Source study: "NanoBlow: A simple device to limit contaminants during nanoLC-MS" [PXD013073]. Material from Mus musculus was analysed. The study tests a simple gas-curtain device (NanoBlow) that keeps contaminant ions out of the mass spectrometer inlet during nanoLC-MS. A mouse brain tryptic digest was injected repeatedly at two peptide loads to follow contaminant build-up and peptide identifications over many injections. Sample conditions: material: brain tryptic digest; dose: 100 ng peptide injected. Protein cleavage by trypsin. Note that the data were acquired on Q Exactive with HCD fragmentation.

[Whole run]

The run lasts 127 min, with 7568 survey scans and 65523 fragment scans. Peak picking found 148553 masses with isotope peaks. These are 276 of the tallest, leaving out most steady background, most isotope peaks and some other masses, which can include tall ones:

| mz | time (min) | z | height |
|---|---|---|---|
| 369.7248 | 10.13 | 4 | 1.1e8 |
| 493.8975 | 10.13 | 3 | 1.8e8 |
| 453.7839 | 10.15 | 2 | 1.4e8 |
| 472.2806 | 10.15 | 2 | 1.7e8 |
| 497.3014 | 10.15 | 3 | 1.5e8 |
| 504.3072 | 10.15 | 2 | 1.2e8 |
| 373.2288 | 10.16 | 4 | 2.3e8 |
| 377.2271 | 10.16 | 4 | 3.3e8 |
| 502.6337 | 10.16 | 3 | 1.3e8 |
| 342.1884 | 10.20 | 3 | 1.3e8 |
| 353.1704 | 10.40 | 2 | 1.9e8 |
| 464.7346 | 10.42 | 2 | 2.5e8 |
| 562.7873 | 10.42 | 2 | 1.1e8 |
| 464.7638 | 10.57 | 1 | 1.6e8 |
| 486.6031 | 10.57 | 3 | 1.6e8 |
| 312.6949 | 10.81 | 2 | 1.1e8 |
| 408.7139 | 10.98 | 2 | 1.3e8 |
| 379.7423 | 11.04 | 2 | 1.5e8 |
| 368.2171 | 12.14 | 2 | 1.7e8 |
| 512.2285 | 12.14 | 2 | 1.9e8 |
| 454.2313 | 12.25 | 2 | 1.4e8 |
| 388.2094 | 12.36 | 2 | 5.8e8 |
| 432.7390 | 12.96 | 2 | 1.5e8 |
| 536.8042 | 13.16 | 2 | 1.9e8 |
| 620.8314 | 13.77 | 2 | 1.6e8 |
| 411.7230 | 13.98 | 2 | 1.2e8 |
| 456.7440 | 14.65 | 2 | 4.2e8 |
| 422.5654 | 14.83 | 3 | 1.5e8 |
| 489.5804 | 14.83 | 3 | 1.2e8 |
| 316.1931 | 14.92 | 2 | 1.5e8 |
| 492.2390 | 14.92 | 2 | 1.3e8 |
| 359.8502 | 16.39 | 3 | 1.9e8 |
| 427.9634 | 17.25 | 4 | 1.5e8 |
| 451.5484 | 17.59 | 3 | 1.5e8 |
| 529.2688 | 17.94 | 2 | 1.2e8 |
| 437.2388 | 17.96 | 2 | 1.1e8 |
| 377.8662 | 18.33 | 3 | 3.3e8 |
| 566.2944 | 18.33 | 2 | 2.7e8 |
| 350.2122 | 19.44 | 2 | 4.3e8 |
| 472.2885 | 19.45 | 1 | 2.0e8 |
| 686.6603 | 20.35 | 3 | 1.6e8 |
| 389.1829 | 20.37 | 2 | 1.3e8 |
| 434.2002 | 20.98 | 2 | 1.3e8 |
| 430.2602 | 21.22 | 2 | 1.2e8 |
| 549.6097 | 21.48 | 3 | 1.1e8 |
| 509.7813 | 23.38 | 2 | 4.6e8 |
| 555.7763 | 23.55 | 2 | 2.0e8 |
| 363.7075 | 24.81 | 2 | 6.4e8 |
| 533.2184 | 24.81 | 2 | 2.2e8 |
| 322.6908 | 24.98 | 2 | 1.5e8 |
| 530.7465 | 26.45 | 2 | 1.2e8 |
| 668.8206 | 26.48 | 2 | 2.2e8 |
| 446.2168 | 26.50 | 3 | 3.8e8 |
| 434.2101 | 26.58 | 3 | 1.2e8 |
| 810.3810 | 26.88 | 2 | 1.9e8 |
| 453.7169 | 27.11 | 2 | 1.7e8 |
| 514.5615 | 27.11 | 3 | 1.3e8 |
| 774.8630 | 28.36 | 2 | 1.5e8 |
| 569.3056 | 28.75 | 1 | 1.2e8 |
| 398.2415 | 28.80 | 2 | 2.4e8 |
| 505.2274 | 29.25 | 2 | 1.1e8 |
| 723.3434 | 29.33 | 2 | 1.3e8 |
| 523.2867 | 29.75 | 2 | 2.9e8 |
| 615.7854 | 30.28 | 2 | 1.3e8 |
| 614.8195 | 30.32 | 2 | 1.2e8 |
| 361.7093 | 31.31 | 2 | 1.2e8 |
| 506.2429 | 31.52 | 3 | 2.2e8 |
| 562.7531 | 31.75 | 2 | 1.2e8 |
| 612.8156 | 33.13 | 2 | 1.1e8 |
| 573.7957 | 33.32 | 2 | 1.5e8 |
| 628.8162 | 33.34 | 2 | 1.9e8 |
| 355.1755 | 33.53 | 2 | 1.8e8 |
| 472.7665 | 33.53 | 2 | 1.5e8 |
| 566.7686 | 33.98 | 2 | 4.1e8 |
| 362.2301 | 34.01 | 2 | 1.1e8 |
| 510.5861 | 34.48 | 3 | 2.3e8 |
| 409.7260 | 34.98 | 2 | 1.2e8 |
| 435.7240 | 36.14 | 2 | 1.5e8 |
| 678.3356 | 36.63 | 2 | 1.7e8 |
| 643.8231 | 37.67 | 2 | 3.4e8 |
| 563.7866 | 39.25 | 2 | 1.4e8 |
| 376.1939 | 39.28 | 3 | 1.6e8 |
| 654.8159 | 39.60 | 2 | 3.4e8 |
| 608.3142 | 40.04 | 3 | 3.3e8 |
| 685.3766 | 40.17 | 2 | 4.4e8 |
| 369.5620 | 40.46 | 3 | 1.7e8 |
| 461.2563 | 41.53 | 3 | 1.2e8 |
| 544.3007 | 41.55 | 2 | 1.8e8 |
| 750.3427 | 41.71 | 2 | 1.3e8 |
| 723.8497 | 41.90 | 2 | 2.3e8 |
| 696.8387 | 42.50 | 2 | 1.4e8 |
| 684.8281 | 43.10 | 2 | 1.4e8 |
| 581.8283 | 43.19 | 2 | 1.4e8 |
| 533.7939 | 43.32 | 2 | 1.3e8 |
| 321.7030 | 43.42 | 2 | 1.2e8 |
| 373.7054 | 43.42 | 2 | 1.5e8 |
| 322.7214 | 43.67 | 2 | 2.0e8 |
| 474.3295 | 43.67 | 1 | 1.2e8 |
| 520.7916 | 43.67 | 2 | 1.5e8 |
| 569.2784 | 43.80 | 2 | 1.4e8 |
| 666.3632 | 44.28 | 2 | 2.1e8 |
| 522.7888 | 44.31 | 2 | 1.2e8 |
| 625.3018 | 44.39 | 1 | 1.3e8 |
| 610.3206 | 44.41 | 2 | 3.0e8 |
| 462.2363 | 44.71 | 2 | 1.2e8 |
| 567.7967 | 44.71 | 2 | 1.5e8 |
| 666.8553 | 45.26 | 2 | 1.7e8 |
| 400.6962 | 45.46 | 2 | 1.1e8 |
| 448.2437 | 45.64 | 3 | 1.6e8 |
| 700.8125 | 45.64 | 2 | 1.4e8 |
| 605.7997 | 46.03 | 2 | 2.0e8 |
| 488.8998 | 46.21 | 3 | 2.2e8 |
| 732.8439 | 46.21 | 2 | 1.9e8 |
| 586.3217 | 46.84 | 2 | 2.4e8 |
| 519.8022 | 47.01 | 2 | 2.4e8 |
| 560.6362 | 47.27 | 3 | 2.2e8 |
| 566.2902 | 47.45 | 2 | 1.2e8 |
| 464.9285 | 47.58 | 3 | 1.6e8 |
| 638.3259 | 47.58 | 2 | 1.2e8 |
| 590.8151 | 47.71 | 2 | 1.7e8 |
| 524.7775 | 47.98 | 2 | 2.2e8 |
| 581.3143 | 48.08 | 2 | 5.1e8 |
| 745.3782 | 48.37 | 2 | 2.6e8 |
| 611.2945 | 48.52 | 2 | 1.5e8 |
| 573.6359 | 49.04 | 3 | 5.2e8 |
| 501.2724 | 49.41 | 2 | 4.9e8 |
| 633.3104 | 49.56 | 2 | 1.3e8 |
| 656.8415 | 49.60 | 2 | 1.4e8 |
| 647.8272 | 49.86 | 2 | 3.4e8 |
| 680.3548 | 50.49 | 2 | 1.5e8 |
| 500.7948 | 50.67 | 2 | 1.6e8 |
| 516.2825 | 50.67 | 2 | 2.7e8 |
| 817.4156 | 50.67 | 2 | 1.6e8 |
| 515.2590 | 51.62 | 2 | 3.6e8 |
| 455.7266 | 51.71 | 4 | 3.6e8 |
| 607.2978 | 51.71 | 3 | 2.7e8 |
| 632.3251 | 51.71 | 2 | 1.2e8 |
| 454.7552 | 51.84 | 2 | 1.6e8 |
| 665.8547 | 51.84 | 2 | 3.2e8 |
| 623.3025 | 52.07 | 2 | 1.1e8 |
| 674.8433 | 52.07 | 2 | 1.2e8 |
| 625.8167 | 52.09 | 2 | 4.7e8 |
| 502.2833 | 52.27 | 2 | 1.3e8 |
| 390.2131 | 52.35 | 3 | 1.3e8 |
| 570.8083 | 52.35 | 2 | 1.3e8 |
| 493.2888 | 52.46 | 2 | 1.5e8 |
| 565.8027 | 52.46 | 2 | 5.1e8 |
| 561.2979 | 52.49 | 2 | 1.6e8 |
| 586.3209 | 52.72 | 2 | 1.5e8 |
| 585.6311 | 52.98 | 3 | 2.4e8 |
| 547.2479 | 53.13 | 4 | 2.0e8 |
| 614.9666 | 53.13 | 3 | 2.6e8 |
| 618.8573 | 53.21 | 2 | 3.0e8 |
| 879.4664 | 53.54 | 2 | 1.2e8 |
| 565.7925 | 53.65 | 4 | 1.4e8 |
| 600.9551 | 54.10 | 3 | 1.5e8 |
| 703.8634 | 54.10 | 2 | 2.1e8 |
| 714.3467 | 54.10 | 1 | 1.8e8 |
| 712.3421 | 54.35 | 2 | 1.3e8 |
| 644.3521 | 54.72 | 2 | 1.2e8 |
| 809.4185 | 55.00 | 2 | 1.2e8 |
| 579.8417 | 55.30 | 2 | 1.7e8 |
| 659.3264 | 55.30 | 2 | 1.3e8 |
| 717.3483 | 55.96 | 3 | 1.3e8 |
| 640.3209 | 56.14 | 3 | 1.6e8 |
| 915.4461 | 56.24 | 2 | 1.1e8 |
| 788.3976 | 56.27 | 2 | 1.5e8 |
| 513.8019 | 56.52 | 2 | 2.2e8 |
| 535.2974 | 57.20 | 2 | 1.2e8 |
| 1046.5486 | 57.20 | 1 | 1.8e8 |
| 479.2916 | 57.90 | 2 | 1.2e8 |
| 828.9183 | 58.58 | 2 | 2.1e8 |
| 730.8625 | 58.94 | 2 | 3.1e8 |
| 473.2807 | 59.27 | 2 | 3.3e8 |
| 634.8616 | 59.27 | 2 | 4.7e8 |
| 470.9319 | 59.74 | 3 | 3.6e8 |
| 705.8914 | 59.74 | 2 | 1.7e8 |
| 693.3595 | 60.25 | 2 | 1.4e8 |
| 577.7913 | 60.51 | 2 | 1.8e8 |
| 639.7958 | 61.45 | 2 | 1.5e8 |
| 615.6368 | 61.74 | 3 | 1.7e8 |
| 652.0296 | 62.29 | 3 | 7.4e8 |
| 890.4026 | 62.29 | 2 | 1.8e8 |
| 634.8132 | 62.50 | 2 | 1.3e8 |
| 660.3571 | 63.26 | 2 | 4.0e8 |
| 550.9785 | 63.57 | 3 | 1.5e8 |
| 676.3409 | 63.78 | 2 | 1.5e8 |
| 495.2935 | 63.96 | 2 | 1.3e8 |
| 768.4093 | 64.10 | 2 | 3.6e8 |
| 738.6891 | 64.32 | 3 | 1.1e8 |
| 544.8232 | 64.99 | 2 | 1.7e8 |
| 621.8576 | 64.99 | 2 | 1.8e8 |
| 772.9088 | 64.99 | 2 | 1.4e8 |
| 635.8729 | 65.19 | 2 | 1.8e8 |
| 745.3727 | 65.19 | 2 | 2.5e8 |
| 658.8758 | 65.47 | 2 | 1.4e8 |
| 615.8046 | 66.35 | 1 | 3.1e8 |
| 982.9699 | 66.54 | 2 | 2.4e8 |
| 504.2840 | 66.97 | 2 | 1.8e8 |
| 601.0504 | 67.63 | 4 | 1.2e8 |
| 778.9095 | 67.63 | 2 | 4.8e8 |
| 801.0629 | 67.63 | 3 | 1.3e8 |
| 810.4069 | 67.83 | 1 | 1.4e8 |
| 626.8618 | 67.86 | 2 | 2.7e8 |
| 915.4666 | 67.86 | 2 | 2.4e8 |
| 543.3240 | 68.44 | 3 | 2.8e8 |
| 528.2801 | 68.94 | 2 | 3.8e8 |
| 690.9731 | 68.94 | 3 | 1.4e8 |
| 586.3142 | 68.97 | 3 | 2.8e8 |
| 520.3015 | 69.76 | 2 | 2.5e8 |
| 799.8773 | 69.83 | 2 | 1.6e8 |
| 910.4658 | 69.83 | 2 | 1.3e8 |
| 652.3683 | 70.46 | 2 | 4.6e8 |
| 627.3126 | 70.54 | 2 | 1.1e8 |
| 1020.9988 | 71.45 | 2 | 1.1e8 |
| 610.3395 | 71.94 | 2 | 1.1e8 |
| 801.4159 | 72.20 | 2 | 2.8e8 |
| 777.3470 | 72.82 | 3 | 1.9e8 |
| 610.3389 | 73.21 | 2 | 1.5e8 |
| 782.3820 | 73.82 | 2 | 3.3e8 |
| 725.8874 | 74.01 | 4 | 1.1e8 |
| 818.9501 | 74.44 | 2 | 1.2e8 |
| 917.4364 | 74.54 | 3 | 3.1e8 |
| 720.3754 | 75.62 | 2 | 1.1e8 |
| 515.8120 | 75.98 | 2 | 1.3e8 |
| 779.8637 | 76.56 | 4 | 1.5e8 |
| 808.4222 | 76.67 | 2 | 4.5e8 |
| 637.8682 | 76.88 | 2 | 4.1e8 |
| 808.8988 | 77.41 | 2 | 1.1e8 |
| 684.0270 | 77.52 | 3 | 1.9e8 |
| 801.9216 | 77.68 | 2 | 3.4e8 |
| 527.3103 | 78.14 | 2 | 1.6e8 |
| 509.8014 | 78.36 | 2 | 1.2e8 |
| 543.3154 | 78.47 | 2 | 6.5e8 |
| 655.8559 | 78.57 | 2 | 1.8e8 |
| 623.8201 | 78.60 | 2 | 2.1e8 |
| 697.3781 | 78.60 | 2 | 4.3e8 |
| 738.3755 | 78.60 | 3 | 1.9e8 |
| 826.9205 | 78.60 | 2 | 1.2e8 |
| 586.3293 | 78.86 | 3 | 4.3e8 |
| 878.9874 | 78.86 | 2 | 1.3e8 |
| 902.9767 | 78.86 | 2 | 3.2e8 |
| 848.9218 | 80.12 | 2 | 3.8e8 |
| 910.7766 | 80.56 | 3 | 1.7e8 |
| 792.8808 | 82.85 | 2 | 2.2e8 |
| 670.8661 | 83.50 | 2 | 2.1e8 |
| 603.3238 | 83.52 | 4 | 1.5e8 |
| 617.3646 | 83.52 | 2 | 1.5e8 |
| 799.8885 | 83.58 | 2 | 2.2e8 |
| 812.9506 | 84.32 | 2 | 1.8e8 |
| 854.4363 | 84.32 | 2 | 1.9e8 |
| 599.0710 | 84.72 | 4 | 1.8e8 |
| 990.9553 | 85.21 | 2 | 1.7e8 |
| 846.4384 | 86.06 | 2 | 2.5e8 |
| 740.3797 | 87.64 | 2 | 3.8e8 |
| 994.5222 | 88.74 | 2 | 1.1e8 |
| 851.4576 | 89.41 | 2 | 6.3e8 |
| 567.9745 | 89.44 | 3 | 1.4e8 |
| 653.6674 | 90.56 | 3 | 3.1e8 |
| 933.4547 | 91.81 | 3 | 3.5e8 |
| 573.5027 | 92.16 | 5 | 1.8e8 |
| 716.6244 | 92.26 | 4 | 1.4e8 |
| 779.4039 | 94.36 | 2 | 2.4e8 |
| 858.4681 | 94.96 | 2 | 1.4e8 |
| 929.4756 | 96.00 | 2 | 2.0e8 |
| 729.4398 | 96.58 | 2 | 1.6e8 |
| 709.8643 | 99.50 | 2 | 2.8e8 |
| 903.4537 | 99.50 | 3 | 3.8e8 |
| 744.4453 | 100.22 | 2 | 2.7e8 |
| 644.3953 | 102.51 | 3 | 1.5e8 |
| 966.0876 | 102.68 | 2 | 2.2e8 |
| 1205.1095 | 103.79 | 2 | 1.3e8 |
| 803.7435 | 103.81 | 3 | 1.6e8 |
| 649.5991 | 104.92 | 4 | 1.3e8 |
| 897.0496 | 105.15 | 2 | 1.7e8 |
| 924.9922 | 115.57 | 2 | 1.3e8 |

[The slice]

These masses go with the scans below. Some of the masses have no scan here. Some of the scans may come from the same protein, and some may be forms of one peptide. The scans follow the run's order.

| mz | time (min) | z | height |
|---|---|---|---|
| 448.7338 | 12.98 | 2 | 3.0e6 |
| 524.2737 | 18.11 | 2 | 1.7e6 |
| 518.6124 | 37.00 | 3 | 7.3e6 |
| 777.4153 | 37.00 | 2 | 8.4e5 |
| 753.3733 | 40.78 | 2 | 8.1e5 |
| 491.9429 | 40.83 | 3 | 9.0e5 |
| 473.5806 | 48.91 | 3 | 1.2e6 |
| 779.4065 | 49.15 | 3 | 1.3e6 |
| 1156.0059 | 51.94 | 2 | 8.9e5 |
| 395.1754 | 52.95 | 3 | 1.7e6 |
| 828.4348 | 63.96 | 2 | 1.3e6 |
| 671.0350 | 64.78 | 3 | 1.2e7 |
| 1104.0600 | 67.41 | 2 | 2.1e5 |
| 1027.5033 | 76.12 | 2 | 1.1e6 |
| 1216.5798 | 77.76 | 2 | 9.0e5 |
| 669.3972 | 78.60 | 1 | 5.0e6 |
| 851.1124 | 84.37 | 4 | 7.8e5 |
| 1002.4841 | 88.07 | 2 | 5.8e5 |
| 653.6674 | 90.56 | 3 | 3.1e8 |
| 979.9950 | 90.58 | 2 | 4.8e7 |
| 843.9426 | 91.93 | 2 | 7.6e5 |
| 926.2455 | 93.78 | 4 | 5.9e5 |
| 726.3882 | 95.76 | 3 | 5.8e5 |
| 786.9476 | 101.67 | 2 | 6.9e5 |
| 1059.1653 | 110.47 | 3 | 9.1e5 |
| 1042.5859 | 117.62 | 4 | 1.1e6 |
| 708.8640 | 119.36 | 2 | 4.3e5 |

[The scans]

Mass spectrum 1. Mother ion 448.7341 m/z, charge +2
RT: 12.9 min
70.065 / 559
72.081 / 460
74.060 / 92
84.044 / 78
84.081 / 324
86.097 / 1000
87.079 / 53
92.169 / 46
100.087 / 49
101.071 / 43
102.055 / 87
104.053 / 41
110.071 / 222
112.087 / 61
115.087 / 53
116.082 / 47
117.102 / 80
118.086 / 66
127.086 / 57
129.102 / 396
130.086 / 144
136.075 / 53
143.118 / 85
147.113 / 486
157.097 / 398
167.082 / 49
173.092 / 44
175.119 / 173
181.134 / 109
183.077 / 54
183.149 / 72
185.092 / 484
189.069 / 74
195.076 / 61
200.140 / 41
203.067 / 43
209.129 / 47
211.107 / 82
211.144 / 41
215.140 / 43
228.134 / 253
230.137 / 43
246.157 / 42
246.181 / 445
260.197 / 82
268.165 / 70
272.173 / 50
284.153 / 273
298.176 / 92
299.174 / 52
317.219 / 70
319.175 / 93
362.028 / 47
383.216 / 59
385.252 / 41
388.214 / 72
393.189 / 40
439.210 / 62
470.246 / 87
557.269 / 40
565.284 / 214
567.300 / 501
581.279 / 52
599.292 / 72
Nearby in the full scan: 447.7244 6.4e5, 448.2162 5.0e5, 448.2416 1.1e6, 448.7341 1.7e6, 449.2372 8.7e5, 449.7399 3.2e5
Suggested sequence: SPLFSM(ox)AK
Est. probability: 85%
Not ruled out: something else, probability 15%
From: Protein CIMAP1C (CIMAP1C, Q810P2)
Peak annotations: 86.10 [L/I immonium], 70.07 [P immonium], 147.11 [y1], 185.09 [b2], 157.10 [a2], 129.10 [y1-H2O], 84.08 [K-NH3 immonium], 130.09 [y1-NH3], 298.18 [b3], 599.29 [y5], 581.28 [y5-H2O], 167.08 [b2-H2O], 104.05 [M immonium], 200.14 [y2-H2O]

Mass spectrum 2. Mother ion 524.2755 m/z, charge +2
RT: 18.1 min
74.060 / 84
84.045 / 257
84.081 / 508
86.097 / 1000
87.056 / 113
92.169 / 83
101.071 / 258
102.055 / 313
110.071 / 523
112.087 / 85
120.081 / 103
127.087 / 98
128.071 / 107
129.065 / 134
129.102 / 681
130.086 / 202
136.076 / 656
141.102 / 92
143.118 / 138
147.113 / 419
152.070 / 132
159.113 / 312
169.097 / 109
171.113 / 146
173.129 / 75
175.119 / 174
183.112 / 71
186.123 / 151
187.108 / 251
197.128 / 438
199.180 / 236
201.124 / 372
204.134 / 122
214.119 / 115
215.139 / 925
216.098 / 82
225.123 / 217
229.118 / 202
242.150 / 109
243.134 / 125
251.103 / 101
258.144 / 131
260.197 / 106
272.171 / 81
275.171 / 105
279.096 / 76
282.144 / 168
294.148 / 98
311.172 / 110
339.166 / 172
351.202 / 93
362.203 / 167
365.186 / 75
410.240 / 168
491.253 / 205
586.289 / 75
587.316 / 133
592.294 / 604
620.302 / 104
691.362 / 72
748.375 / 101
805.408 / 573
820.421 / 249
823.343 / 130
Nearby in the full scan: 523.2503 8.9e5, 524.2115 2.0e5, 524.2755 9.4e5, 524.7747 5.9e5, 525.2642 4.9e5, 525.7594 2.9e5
Suggested sequence: EIGGVTESQK
Est. probability: 99%
From: Protein piccolo (Pclo, Q9QYX7)
Peak annotations: 86.10 [L/I immonium], 215.14 [a2], 129.10 [y1-H2O], 592.29 [y5], 805.41 [y8], 84.08 [K-NH3 immonium], 147.11 [y1], 102.06 [a1], 101.07 [Q immonium], 84.05 [E-H2O immonium], 225.12 [b2-H2O], 130.09 [y1-NH3], 339.17 [b4-H2O], 282.14 [b3-H2O], 362.20 [y3], 258.14 [y2-NH3], 243.13 [b2], 214.12 [int GGV], 275.17 [y2], 74.06 [T immonium], 691.36 [y6]

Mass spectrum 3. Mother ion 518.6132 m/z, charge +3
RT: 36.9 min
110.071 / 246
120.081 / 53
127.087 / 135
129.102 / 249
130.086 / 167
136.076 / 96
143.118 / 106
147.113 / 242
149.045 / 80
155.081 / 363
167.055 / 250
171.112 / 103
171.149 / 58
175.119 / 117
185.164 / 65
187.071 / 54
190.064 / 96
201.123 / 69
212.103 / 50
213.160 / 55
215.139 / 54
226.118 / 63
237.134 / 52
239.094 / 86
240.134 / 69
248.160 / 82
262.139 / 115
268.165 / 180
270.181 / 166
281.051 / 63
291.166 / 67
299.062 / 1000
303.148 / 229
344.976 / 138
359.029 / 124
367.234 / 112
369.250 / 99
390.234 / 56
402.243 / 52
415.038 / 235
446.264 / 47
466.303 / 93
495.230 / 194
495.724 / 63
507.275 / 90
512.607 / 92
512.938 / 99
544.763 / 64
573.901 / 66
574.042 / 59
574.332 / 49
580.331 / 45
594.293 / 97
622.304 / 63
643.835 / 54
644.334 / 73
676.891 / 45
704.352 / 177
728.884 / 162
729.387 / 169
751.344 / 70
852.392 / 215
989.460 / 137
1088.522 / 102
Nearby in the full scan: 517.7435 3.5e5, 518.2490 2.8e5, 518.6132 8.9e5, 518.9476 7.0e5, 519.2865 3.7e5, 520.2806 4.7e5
Suggested sequence: PGLVVVHTEDGTTTK
Est. probability: 99%
From: ATP synthase F(1) complex subunit delta, mitochondrial (Atp5f1d, Q9D3D9)
Peak annotations: 155.08 [b2], 129.10 [y1-H2O], 110.07 [H immonium], 147.11 [y1], 852.39 [y8], 495.23 [y9++], 268.17 [b3], 704.35 [b14++], 729.39 [y14++ 13C], 130.09 [y1-NH3], 270.18 [int GLV], 728.88 [y14++], 989.46 [y9], 127.09 [a2], 367.23 [b4], 143.12 [int GL-CO], 171.11 [int GL], 1088.52 [y10], 369.25 [int GLVV], 512.94 [p-NH3+++], 594.29 [y11++], 466.30 [b5], 512.61 [p-H2O+++], 507.28 [y5], 248.16 [y2], 644.33 [y12++ 13C], 751.34 [y7], 185.16 [int LV-CO], 544.76 [y10++], 622.30 [y6], 213.16 [int LV], 643.84 [y12++], 237.13 [int VH], 402.24 [b8++]

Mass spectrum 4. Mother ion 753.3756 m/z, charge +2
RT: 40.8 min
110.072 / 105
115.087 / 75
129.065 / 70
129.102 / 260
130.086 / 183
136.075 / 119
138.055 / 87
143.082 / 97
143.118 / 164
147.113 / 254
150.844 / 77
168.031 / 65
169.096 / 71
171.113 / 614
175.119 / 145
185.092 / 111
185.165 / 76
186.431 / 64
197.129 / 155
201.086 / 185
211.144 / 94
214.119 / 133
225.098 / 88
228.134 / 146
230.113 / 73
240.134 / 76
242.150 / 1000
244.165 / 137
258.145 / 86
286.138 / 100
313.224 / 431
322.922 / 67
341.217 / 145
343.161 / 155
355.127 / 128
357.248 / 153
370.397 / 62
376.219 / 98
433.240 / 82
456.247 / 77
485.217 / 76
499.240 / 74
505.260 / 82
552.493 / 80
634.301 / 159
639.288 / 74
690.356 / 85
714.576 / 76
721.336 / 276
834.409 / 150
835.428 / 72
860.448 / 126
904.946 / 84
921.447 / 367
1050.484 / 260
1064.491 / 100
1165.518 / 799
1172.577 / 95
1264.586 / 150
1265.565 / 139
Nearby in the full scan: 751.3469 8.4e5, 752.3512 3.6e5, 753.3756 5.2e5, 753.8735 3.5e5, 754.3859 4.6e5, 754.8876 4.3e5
Suggested sequence: LGAVDESLSEETQK
Est. probability: 99%
From: ERO1-like protein alpha (Ero1a, Q8R180)
Peak annotations: 242.15 [b3], 1165.52 [y10], 171.11 [b2], 313.22 [a4], 921.45 [y8], 721.34 [y6], 1050.48 [y9], 129.10 [y1-H2O], 147.11 [y1], 130.09 [y1-NH3], 143.12 [a2], 634.30 [y5], 343.16 [int GAVD], 834.41 [y7], 1264.59 [y11], 228.13 [int GAV], 341.22 [b4], 286.14 [int AVD], 376.22 [y3], 258.15 [y2-NH3], 505.26 [y4], 456.25 [b5], 230.11 [int TQ], 129.07 [int GA]

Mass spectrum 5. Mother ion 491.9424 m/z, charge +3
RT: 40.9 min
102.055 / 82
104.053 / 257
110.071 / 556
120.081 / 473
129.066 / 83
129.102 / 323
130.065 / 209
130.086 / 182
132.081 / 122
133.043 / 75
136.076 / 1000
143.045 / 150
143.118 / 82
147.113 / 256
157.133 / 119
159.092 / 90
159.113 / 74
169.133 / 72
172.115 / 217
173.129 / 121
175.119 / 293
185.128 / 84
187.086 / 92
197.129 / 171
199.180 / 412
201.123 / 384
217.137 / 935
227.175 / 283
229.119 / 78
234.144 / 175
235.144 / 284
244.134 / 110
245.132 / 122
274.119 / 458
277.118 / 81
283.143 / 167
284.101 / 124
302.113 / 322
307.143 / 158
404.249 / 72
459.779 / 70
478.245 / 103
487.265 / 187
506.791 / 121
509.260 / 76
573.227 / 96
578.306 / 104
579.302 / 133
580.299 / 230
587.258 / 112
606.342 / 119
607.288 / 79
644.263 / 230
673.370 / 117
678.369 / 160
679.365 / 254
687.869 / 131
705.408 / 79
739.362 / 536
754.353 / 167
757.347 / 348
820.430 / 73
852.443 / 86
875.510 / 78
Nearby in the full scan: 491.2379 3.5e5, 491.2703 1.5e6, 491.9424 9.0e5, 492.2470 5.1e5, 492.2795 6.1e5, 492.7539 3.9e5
Suggested sequence: VYAQHAVSTLGISK
Est. probability: 99%
From: Inactive hydroxysteroid dehydrogenase-like protein 1 (Hsdl1, Q8BTX9)
Peak annotations: 136.08 [Y immonium], 110.07 [H immonium], 129.10 [y1-H2O], 235.14 [a2], 147.11 [y1], 679.37 [y13-NH3++], 130.09 [y1-NH3], 234.14 [y2], 687.87 [y13++], 245.13 [b2-H2O], 506.79 [y10++], 606.34 [y12++], 705.41 [y7], 875.51 [y9], 404.25 [y4]

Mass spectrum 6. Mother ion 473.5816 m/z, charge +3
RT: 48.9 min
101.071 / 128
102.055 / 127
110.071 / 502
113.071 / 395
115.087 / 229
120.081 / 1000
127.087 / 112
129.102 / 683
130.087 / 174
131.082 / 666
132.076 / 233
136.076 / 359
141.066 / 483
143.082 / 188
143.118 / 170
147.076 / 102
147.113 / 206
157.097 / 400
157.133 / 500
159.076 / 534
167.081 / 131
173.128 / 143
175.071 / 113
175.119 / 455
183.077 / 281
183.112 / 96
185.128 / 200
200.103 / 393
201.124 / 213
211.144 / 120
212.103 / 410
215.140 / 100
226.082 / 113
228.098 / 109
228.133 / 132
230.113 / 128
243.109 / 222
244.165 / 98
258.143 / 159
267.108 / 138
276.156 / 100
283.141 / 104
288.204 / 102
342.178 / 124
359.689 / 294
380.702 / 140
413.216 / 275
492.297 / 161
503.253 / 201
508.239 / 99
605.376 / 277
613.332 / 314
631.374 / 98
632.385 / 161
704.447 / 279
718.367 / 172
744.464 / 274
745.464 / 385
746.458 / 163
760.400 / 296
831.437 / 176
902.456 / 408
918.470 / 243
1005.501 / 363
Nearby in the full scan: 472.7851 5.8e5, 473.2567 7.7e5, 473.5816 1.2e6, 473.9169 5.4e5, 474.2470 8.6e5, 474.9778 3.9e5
Suggested sequence: GTAALSSAFSLHEK
Est. probability: 99%
From: Protein piccolo (Pclo, Q9QYX7)
Peak annotations: 120.08 [F immonium], 129.10 [y1-H2O], 131.08 [a2], 159.08 [b2], 110.07 [H immonium], 157.13 [int AL-CO], 141.07 [b2-H2O], 212.10 [b3-H2O], 1005.50 [y9], 613.33 [y5], 760.40 [y6], 413.22 [y3], 918.47 [y8], 115.09 [int AA-CO], 201.12 [int LS], 147.11 [y1], 503.25 [y9++], 185.13 [int AL], 143.08 [int AA], 831.44 [y7], 130.09 [y1-NH3], 258.14 [y2-H2O], 173.13 [int LS-CO], 380.70 [y6++], 267.11 [int HE], 230.11 [b3], 102.06 [E immonium], 175.07 [int SS], 283.14 [b4-H2O], 147.08 [int SS-CO], 276.16 [y2], 183.11 [int LS-H2O]

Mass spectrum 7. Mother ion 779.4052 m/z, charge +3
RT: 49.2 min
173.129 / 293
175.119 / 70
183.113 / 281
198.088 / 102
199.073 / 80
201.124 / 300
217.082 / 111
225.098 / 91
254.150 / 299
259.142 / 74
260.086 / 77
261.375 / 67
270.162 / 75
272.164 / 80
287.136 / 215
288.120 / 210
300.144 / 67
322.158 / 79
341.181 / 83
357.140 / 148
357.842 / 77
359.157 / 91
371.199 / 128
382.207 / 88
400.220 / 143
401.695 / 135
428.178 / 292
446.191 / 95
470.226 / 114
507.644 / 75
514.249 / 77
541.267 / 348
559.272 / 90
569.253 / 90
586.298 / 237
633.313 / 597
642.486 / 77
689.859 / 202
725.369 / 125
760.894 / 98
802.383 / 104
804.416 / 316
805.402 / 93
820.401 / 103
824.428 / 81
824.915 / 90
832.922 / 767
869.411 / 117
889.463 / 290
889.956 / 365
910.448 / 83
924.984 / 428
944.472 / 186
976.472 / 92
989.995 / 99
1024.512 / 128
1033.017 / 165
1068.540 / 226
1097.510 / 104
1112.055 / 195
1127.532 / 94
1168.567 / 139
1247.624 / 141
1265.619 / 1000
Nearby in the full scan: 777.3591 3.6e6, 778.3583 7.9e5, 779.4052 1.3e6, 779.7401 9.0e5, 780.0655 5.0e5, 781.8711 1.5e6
Suggested sequence: LSASEALGSAALPSHSSAISQHSK
Est. probability: 99%
From: Alpha-ketoglutarate dehydrogenase component 4 (Kgd4, Q9CQX8)
Peak annotations: 1265.62 [y12], 832.92 [y17++], 633.31 [y12++], 924.98 [y19++], 541.27 [y10++], 804.42 [y16++], 201.12 [b2], 254.15 [b3-H2O], 173.13 [a2], 889.46 [y18++], 183.11 [b2-H2O], 586.30 [y5], 1068.54 [y22++], 287.14 [int GSAA], 288.12 [int ASE], 689.86 [y13++], 1112.06 [y23++], 944.47 [y9], 1033.02 [y21++], 400.22 [int AISQ], 1247.62 [y12-H2O], 1168.57 [y11], 371.20 [y3], 1024.51 [y21-NH3++], 725.37 [y14++], 470.23 [b5-H2O], 217.08 [int SE], 760.89 [y15++], 225.10 [int SH], 359.16 [int ASEA], 559.27 [b6], 910.45 [b20-H2O++], 341.18 [b4-H2O], 272.16 [b3], 199.07 [int SE-H2O]

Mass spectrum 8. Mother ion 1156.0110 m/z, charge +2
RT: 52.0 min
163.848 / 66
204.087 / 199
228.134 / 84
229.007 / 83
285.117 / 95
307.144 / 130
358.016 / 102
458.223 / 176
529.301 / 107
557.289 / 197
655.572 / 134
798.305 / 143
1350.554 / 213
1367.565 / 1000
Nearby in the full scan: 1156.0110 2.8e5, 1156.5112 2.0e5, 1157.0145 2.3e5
Suggested sequence: TELNVGSQDPPNFNTC(cam)TEC(cam)K
Est. probability: 90%
From: Protein piccolo (Pclo, Q9QYX7)
Peak annotations: 1367.57 [y11], 1350.55 [y11-NH3], 557.29 [b5], 458.22 [b4], 798.31 [y6], 307.14 [y2], 228.13 [int LN]

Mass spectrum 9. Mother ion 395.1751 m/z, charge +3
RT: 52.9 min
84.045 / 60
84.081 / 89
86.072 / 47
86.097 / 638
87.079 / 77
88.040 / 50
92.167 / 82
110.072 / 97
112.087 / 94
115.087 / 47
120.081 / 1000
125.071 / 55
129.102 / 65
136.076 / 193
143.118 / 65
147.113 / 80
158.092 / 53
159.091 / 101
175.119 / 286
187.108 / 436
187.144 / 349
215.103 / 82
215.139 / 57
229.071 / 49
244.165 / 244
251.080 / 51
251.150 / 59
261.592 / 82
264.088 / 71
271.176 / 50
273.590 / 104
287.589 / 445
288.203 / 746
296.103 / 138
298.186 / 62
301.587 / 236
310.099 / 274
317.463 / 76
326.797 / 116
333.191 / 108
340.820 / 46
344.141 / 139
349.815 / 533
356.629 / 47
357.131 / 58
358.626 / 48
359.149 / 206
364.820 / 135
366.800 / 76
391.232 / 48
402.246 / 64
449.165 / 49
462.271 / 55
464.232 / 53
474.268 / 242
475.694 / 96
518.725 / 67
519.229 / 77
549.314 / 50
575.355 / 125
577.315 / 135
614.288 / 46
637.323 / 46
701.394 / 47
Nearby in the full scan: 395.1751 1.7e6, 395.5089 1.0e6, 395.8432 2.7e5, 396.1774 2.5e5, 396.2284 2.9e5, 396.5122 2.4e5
Suggested sequence: FPGQLNADLR, carrying an iron(III) ion in place of three protons (+52.911 Da) at an undetermined site
Est. probability: 40%
Not ruled out: something else, probability 60%
From: Tubulin beta-4B chain (Tubb4b, P68372) (or a close relative), if the peptide is right
Peak annotations: 120.08 [F immonium], 288.20 [y2], 86.10 [L/I immonium], 175.12 [y1], 112.09 [R-NH3 immonium], 519.23 [y9++ 13C], 264.09 [y4++], 518.73 [y9++], 84.05 [Q-NH3 immonium], 158.09 [y1-NH3], 271.18 [y2-NH3]

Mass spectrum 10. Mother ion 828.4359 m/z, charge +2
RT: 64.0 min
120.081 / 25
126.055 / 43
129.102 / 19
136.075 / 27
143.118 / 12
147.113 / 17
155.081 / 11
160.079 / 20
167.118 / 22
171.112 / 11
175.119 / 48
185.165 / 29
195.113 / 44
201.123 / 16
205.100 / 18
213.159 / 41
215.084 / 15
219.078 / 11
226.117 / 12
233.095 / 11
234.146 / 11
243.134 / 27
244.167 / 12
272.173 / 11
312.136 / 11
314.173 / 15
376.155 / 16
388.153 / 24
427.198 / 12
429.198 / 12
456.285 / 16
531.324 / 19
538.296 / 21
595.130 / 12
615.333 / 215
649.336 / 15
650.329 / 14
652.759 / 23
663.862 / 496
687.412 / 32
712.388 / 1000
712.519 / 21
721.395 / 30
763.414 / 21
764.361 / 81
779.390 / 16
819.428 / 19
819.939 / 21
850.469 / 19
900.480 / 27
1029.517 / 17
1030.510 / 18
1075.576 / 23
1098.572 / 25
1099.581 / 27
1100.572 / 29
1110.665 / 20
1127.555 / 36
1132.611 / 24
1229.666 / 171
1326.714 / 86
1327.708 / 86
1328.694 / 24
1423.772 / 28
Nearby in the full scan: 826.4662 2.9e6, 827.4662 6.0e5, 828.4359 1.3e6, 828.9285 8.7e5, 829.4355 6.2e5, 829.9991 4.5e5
Suggested sequence: MTPPPGPQYGVGSVLR
Est. probability: 99%
From: Protein piccolo (Pclo, Q9QYX7)
Peak annotations: 712.39 [y14++], 663.86 [y13++], 615.33 [y12++], 1229.67 [y12], 1327.71 [y13 13C], 1326.71 [y13], 175.12 [y1], 195.11 [int PP], 213.16 [int VL], 687.41 [y7], 185.17 [int VL-CO], 1423.77 [y14], 136.08 [Y immonium], 1132.61 [y11], 1075.58 [y10], 167.12 [int PP-CO], 538.30 [y10++], 850.47 [y8], 531.32 [y5], 819.43 [p-H2O++], 205.10 [a2], 215.08 [b2-H2O], 226.12 [int PQ], 427.20 [b4], 233.10 [b2], 312.14 [b3-H2O], 155.08 [int PG]

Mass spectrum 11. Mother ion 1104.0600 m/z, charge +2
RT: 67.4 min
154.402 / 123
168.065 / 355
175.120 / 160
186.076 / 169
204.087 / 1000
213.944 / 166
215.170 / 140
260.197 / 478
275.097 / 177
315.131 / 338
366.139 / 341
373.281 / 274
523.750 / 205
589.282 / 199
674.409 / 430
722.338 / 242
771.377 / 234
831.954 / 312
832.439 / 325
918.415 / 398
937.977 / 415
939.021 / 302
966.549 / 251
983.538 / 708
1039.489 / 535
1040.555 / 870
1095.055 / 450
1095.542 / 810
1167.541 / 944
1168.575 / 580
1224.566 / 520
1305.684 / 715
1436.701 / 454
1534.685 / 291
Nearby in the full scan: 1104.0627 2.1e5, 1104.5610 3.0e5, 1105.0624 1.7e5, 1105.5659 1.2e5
Suggested sequence: GSTSPDLLMHQGPPDTAEIIK
Est. probability: 99%
From: Alpha-ketoglutarate dehydrogenase component 4 (Kgd4, Q9CQX8)
Peak annotations: 1167.54 [b11], 1040.56 [y10], 1095.54 [p-NH3++], 1305.68 [y12], 983.54 [y9], 1039.49 [b10], 1224.57 [b12], 260.20 [y2], 1436.70 [y13], 1095.06 [p-H2O++], 674.41 [y6], 937.98 [y17++], 315.13 [b4-H2O], 831.95 [y15++], 373.28 [y3], 771.38 [b8]

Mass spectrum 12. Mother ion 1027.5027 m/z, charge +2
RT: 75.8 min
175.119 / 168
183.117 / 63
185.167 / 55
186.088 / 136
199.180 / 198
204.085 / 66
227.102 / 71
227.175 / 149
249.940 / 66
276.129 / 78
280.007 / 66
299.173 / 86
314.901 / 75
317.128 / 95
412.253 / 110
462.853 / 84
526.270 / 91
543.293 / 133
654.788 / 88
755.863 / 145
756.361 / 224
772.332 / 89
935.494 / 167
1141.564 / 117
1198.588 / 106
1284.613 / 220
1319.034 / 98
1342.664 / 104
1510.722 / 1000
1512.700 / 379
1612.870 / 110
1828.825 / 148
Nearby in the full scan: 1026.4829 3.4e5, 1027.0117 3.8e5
Suggested sequence: LIANMPESGPSYEFQLTR selected as M+1
Est. probability: 90%
From: ERO1-like protein alpha (Ero1a, Q8R180)
Peak annotations: 1510.72 [y13], 756.36 [y13++ 13C], 1284.61 [y11], 199.18 [a2], 175.12 [y1], 227.18 [b2], 755.86 [y13++], 186.09 [int AN], 543.29 [b5], 412.25 [b4], 317.13 [int ANM], 526.27 [b5-NH3], 299.17 [int IAN], 227.10 [int PE]

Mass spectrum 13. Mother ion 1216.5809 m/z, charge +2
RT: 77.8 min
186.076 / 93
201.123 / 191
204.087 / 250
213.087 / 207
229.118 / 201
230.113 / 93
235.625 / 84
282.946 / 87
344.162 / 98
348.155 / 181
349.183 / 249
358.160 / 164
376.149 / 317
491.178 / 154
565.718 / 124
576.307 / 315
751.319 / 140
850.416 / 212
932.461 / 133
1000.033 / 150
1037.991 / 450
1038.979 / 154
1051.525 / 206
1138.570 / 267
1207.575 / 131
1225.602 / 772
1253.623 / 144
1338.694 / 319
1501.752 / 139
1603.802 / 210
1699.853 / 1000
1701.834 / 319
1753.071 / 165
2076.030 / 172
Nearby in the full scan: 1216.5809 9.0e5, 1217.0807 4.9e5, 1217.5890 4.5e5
Suggested sequence: DLEPDYPTYLSSSTSSIGGISSR
Est. probability: 90%
From: Protein piccolo (Pclo, Q9QYX7)
Peak annotations: 1699.85 [y17], 1225.60 [y13], 1037.99 [y20++], 1338.69 [y14], 376.15 [int PDY], 576.31 [y6], 1138.57 [y12], 349.18 [y3], 213.09 [int PD], 229.12 [b2], 201.12 [a2], 358.16 [b3], 1501.75 [y15]

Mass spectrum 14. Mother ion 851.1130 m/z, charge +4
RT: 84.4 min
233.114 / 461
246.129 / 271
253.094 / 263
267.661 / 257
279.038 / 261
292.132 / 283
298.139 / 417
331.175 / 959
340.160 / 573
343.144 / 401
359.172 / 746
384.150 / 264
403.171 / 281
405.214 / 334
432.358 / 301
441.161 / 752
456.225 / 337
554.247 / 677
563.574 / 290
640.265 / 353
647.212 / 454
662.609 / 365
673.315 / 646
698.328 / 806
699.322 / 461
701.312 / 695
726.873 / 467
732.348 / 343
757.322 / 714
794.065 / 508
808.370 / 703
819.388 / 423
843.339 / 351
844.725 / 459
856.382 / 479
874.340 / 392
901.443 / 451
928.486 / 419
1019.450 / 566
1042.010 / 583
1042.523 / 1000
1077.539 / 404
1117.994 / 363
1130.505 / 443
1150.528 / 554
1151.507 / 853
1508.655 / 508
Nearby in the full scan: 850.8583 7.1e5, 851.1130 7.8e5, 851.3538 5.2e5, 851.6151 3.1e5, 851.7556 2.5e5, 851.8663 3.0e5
Suggested sequence: unassigned

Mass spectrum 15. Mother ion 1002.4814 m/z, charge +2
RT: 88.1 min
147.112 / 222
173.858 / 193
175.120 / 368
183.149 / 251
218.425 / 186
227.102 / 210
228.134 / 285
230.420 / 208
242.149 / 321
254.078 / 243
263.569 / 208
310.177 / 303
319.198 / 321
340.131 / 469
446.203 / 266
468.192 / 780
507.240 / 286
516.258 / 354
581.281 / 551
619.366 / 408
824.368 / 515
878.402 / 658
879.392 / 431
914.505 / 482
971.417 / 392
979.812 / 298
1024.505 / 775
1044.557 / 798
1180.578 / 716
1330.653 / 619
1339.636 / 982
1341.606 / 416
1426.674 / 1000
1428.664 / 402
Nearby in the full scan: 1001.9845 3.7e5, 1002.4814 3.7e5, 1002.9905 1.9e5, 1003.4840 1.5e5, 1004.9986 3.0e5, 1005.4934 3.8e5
Suggested sequence: C(pyrocam)PVQLNEGVSFQDLDTAK
Est. probability: 40%
Not ruled out: something else, probability 60%
From: RAB7A-interacting MON1-CCZ1 complex subunit 1 (Rimoc1, Q8BR90), if the peptide is right
Peak annotations: 468.19 [b4], 1024.51 [y9], 1180.58 [y11], 581.28 [b5], 824.37 [b7], 340.13 [b3], 319.20 [y3], 147.11 [y1]

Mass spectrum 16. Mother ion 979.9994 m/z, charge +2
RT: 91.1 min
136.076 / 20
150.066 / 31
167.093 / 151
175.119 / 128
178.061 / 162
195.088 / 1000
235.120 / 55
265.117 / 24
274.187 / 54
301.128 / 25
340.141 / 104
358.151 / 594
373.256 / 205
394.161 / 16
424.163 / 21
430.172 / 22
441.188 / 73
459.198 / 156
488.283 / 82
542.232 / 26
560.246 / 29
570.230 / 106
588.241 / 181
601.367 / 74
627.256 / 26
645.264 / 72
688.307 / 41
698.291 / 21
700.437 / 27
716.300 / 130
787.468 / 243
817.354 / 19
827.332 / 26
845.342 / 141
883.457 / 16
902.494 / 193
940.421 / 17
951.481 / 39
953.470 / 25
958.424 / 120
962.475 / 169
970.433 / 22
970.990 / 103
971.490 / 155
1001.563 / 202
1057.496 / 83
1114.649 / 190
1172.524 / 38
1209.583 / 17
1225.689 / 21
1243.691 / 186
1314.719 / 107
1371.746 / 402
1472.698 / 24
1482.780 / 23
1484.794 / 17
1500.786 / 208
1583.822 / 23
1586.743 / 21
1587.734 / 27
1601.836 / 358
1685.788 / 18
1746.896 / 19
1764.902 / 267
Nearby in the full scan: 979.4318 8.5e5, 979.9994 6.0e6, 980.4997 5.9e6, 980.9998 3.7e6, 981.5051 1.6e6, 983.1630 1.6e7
Suggested sequence: GHYTEGAELVDSVLDVVR
Est. probability: 99%
From: Tubulin beta-4B chain (Tubb4b, P68372) (or a close relative)
Peak annotations: 195.09 [b2], 358.15 [b3], 1371.75 [y13], 1601.84 [y15], 1764.90 [y16], 787.47 [y7], 1500.79 [y14], 373.26 [y3], 1001.56 [y9], 902.49 [y8], 1114.65 [y10], 1243.69 [y11], 588.24 [b5], 459.20 [b4], 971.49 [p-NH3++], 167.09 [a2], 845.34 [b8], 716.30 [b7], 175.12 [y1], 958.42 [b9], 1314.72 [y12], 570.23 [b5-H2O], 340.14 [b3-H2O], 970.99 [p-H2O++], 1057.50 [b10], 488.28 [y4], 601.37 [y5], 441.19 [b4-H2O], 645.26 [b6], 274.19 [y2], 688.31 [a7], 951.48 [y17++], 1172.52 [b11], 560.25 [a5], 700.44 [y6], 1587.73 [b15 13C], 827.33 [b8-H2O], 627.26 [b6-H2O], 301.13 [int HY], 265.12 [int YT], 1482.78 [y14-H2O], 1583.82 [y15-H2O], 1586.74 [b15], 698.29 [b7-H2O], 1225.69 [y11-H2O], 136.08 [Y immonium], 1746.90 [y16-H2O], 1685.79 [b16], 940.42 [b9-H2O], 394.16 [int YTE]

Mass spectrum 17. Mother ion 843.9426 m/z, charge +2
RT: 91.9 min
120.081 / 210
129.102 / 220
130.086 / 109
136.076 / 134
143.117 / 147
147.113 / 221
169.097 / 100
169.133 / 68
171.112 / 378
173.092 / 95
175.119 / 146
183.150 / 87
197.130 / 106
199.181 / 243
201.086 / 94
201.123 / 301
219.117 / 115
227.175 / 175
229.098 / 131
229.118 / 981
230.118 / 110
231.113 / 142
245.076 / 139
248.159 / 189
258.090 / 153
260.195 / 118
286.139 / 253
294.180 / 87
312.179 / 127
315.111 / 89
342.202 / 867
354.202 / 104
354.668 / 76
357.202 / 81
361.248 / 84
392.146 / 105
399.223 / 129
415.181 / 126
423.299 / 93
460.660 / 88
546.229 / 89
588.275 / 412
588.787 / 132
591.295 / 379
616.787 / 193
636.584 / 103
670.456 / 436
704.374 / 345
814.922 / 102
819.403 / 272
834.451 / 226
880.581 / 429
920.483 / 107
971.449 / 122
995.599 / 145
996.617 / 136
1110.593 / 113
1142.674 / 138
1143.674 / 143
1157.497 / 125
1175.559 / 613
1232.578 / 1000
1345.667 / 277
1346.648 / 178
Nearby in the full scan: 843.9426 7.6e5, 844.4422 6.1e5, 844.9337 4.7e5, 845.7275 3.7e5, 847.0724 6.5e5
Suggested sequence: DLLLGPC(cam)VDLPMTSR
Est. probability: 90%
From: Rho guanine nucleotide exchange factor 2 (Arhgef2, Q60875)
Peak annotations: 1232.58 [y11], 229.12 [b2], 342.20 [b3], 1175.56 [y10], 588.28 [y10++], 591.30 [y5], 171.11 [int LG], 704.37 [y6], 201.12 [a2], 1345.67 [y12], 819.40 [y7], 199.18 [int LL-CO], 616.79 [y11++], 227.18 [int LL], 258.09 [int PC(cam)], 143.12 [int LG-CO], 175.12 [y1], 315.11 [int GPC(cam)]

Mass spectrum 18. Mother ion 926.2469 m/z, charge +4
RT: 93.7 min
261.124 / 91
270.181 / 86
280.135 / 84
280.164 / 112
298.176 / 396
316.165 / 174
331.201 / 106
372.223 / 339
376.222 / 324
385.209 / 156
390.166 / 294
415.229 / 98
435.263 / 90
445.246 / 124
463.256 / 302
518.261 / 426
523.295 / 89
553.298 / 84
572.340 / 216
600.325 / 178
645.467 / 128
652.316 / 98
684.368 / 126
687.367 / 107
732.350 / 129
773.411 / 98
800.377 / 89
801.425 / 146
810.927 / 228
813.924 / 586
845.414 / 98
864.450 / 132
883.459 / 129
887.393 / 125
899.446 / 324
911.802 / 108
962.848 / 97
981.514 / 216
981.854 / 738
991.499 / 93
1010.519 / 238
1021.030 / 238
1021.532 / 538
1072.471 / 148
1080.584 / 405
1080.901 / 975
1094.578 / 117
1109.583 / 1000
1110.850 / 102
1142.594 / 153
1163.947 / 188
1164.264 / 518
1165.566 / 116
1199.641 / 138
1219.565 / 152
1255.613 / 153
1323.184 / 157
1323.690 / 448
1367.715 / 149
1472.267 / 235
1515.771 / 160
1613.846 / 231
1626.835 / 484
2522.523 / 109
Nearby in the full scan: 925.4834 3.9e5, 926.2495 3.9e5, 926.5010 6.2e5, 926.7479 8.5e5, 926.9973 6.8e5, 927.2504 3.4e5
Suggested sequence: VLYSPISPLSPGHALEPAFVPYEKPLPDDISPQK
Est. probability: 90%
From: Protein piccolo (Pclo, Q9QYX7)
Peak annotations: 1109.58 [y10], 981.85 [y27+++ 13C], 813.92 [y14++], 1021.53 [y18++ 13C], 1626.84 [y14], 1323.69 [y24++ 13C], 518.26 [int PYEK], 298.18 [int SPI], 372.22 [y3], 899.45 [y8], 376.22 [b3], 463.26 [b4], 390.17 [int PYE], 1010.52 [y28+++], 1021.03 [y18++], 1613.85 [b30-NH3++], 981.51 [y27+++], 572.34 [y5], 316.17 [int PAF], 1323.18 [y24++], 385.21 [int SPIS], 445.25 [b4-H2O], 280.16 [int SPI-H2O], 687.37 [y6], 435.26 [a4]

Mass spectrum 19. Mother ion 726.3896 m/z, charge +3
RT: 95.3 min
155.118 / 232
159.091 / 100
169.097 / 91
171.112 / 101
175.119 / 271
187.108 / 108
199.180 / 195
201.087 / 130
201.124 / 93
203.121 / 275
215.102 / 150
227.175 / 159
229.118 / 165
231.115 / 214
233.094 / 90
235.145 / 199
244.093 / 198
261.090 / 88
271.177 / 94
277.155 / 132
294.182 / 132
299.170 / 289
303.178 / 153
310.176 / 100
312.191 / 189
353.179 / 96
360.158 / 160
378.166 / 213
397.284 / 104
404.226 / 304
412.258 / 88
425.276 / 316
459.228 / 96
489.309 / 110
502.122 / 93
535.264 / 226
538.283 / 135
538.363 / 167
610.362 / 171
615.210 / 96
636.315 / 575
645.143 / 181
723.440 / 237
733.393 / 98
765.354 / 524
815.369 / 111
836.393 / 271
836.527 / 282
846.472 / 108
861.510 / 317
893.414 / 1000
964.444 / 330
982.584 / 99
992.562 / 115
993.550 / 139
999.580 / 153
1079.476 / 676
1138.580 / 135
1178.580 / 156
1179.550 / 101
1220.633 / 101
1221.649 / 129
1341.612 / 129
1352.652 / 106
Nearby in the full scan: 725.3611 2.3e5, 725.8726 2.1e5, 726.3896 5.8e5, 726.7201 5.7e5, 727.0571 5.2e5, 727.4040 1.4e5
Suggested sequence: IGQPTLLLYVDAGAETMTQR
Est. probability: 90%
From: Adenylate kinase isoenzyme 1 (Ak1, Q9R0Y5)
Peak annotations: 893.41 [y8], 1079.48 [y10], 636.32 [y5], 765.35 [y6], 964.44 [y9], 425.28 [int PTLL], 404.23 [y3], 299.17 [b3], 836.53 [b8], 175.12 [y1], 836.39 [y7], 723.44 [b7], 535.26 [y4], 378.17 [int YVD], 244.09 [int DAG], 199.18 [int LL-CO], 312.19 [int PTL], 610.36 [b6], 538.36 [int PTLLL], 227.18 [int LL], 999.58 [b9], 303.18 [y2], 215.10 [int VD], 277.16 [int LY], 294.18 [int PTL-H2O], 201.09 [int AE], 1341.61 [y12], 489.31 [int LLYV], 187.11 [int VD-CO], 171.11 [b2], 271.18 [a3], 233.09 [int TM]

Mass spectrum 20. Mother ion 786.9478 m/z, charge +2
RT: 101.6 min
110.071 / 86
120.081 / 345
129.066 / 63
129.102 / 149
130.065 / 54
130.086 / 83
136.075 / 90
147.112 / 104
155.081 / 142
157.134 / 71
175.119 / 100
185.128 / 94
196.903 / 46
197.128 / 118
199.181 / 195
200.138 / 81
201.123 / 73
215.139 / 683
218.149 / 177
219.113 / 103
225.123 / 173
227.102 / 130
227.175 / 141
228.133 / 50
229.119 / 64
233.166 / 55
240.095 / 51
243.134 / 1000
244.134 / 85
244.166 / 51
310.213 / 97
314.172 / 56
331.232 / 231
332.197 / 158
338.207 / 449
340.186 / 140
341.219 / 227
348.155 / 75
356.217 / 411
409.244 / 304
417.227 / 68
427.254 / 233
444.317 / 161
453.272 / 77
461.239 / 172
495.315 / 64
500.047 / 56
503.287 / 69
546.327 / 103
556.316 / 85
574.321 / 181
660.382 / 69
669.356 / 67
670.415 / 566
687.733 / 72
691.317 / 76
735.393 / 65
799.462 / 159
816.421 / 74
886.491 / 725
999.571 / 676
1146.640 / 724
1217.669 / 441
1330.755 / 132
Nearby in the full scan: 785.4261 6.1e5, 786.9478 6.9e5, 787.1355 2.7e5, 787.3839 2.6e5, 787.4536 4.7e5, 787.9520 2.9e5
Suggested sequence: ELLAFLSEPEILAK
Est. probability: 99%
From: RAB7A-interacting MON1-CCZ1 complex subunit 1 (Rimoc1, Q8BR90)
Peak annotations: 243.13 [b2], 886.49 [y8], 1146.64 [y10], 215.14 [a2], 999.57 [y9], 670.42 [y6], 338.21 [b3-H2O], 1217.67 [y11], 356.22 [b3], 120.08 [F immonium], 409.24 [b4-H2O], 427.25 [b4], 331.23 [y3], 199.18 [int LL-CO], 574.32 [b5], 218.15 [y2], 225.12 [b2-H2O], 444.32 [y4], 799.46 [y7], 332.20 [int LAF], 129.10 [y1-H2O], 227.18 [int LL], 340.19 [int PEI], 1330.76 [y12], 227.10 [int EP], 147.11 [y1], 546.33 [a5], 219.11 [int AF], 185.13 [int LA], 556.32 [b5-H2O], 130.09 [y1-NH3], 200.14 [y2-H2O], 453.27 [int PEIL], 201.12 [y2-NH3], 157.13 [int LA-CO]

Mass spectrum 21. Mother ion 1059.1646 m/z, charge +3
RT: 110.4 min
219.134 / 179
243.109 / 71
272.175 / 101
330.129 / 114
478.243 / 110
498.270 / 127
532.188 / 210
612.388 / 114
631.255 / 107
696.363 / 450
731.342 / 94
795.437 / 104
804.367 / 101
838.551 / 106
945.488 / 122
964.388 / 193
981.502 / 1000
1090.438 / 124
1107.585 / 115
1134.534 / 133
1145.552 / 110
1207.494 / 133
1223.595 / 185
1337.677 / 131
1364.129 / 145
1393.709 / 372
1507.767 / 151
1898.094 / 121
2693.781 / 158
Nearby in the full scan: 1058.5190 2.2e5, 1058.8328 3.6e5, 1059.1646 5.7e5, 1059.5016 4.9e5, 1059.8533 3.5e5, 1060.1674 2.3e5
Suggested sequence: SDAEEVDFAGWLC(cam)STIGLNQPSTPTHAASI selected as M+1
Est. probability: 90%
From: Dual specificity mitogen-activated protein kinase kinase 1 (Map2k1, P31938)
Peak annotations: 981.50 [y10], 696.36 [y7], 1393.71 [y14], 532.19 [b5], 964.39 [b9], 1223.60 [y12], 219.13 [y2], 1207.49 [b11], 498.27 [y5], 330.13 [int AEE], 478.24 [int PTHAA], 631.26 [b6], 243.11 [int NQ]

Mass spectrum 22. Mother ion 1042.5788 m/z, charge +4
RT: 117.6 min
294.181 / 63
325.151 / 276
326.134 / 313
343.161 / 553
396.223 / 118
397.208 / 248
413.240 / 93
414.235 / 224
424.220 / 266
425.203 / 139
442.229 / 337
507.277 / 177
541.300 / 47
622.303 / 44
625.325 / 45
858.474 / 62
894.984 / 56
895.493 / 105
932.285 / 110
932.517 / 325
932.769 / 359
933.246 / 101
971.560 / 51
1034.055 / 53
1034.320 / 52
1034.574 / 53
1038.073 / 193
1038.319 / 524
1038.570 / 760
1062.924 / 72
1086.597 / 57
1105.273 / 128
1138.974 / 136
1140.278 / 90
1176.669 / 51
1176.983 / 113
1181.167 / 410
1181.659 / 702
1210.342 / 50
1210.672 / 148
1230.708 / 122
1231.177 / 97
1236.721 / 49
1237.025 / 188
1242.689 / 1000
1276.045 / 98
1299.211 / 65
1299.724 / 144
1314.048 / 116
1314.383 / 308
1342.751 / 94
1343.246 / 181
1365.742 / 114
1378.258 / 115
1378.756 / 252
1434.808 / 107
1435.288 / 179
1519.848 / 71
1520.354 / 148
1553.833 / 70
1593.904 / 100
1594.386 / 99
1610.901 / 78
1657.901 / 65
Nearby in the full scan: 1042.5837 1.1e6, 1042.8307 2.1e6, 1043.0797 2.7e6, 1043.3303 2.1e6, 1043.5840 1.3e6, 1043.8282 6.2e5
Suggested sequence: QVDVPTLTGAFGILASHVPTLQVLRPGLVVVHTEDGTTTK
Est. probability: 90%
From: ATP synthase F(1) complex subunit delta, mitochondrial (Atp5f1d, Q9D3D9)
Peak annotations: 1242.69 [y36+++], 1038.57 [p-NH3++++ 13C], 1181.66 [y22++ 13C], 343.16 [b3], 1038.32 [p-NH3++++], 1181.17 [y22++], 442.23 [b4], 326.13 [b3-NH3], 1314.38 [y38+++ 13C], 325.15 [b3-H2O], 424.22 [b4-H2O], 1378.76 [y26++ 13C], 414.24 [a4], 1038.07 [p-H2O++++], 1343.25 [y25++ 13C], 507.28 [y5], 1210.67 [y35+++ 13C], 1520.35 [y29++ 13C], 425.20 [b4-NH3], 1138.97 [y33+++], 1105.27 [y32+++], 1230.71 [y23++], 1314.05 [y38+++], 1378.26 [y26++], 1434.81 [y27++], 895.49 [y25+++], 1342.75 [y25++], 413.24 [int PTLT], 1519.85 [y29++], 1553.83 [y15], 1299.21 [y24++], 894.98 [b18-H2O++], 1176.67 [y34+++], 1210.34 [y35+++], 541.30 [int PTLTGA], 622.30 [y6]

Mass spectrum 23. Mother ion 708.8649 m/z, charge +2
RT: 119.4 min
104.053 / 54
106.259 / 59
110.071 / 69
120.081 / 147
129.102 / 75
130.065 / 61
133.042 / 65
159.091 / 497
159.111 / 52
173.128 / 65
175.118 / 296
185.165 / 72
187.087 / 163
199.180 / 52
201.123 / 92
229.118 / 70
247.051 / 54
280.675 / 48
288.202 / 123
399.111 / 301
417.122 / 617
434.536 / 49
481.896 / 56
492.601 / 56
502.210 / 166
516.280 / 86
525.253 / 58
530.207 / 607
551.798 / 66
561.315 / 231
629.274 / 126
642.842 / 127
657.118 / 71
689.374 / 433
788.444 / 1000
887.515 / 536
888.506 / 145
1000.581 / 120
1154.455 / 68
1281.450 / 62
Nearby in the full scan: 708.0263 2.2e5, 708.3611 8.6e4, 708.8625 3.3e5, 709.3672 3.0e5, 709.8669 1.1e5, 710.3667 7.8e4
Suggested sequence: C(pyrocam)SWLVVQC(cam)LLR
Est. probability: 70%
Not ruled out: something else, probability 30%
From: Farnesyl pyrophosphate synthase (Fdps, Q920E5), if the peptide is right
Peak annotations: 788.44 [y6], 417.12 [b3], 530.21 [b4], 887.52 [y7], 159.09 [W immonium], 689.37 [y5], 399.11 [b3-H2O], 175.12 [y1], 561.32 [y4], 502.21 [a4], 629.27 [b5], 288.20 [y2], 133.04 [C(cam) immonium]

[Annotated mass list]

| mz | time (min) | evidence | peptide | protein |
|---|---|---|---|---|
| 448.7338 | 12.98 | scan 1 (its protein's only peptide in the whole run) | SPLFSM(ox)AK | CIMAP1C (rests on one peptide) |
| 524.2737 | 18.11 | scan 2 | EIGGVTESQK | Pclo |
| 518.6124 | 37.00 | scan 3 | PGLVVVHTEDGTTTK | Atp5f1d |
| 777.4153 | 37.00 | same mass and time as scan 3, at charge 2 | PGLVVVHTEDGTTTK | Atp5f1d |
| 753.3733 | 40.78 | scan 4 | LGAVDESLSEETQK | Ero1a |
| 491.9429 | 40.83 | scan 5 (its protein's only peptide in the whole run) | VYAQHAVSTLGISK | Hsdl1 (rests on one peptide) |
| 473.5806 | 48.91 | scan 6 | GTAALSSAFSLHEK | Pclo |
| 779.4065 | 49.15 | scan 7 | LSASEALGSAALPSHSSAISQHSK | Kgd4 |
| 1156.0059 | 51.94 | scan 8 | TELNVGSQDPPNFNTC(cam)TEC(cam)K | Pclo |
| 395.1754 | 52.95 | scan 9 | FPGQLNADLR plus an iron(III) ion in place of three protons (+52.911 Da), site not determined (only a guess) | Tubb4b (or a close relative), if the peptide is right |
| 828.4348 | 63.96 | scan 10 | MTPPPGPQYGVGSVLR | Pclo |
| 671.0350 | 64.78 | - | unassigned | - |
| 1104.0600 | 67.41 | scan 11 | GSTSPDLLMHQGPPDTAEIIK | Kgd4 |
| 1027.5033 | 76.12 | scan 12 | LIANMPESGPSYEFQLTR selected as M+1 | Ero1a |
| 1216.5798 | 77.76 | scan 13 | DLEPDYPTYLSSSTSSIGGISSR | Pclo |
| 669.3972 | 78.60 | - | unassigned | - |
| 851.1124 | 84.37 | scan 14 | unassigned | - |
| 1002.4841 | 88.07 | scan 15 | C(pyrocam)PVQLNEGVSFQDLDTAK (only a guess) | Rimoc1, if the peptide is right |
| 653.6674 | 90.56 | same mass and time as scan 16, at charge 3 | GHYTEGAELVDSVLDVVR | Tubb4b (or a close relative) |
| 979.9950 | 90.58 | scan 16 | GHYTEGAELVDSVLDVVR | Tubb4b (or a close relative) |
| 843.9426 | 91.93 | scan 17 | DLLLGPC(cam)VDLPMTSR | Arhgef2 |
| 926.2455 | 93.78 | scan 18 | VLYSPISPLSPGHALEPAFVPYEKPLPDDISPQK | Pclo |
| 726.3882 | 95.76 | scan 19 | IGQPTLLLYVDAGAETMTQR | Ak1 |
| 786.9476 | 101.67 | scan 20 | ELLAFLSEPEILAK | Rimoc1 |
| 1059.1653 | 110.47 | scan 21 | SDAEEVDFAGWLC(cam)STIGLNQPSTPTHAASI selected as M+1 | Map2k1 |
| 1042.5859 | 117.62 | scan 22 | QVDVPTLTGAFGILASHVPTLQVLRPGLVVVHTEDGTTTK | Atp5f1d |
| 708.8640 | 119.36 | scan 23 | C(pyrocam)SWLVVQC(cam)LLR (uncertain) | Fdps, if the peptide is right |

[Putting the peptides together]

- Scans 2, 6, 8, 10, 13 and 18: 6 peptides of Protein piccolo (Pclo, Q9QYX7). These scans cover residues 1002-1021, 1519-1528, 2997-3012, 3552-3585, 3986-3999 and 4139-4161 of its 5068 residues.
- Scans 3 and 22: 2 peptides of ATP synthase F(1) complex subunit delta, mitochondrial (Atp5f1d, Q9D3D9). These scans cover residues 57-96 of its 168 residues.
- Scans 4 and 12: 2 peptides of ERO1-like protein alpha (Ero1a, Q8R180). These scans cover residues 136-149 and 416-433 of its 464 residues.
- Scans 7 and 11: 2 peptides of Alpha-ketoglutarate dehydrogenase component 4 (Kgd4, Q9CQX8). These scans cover residues 33-77 of its 102 residues.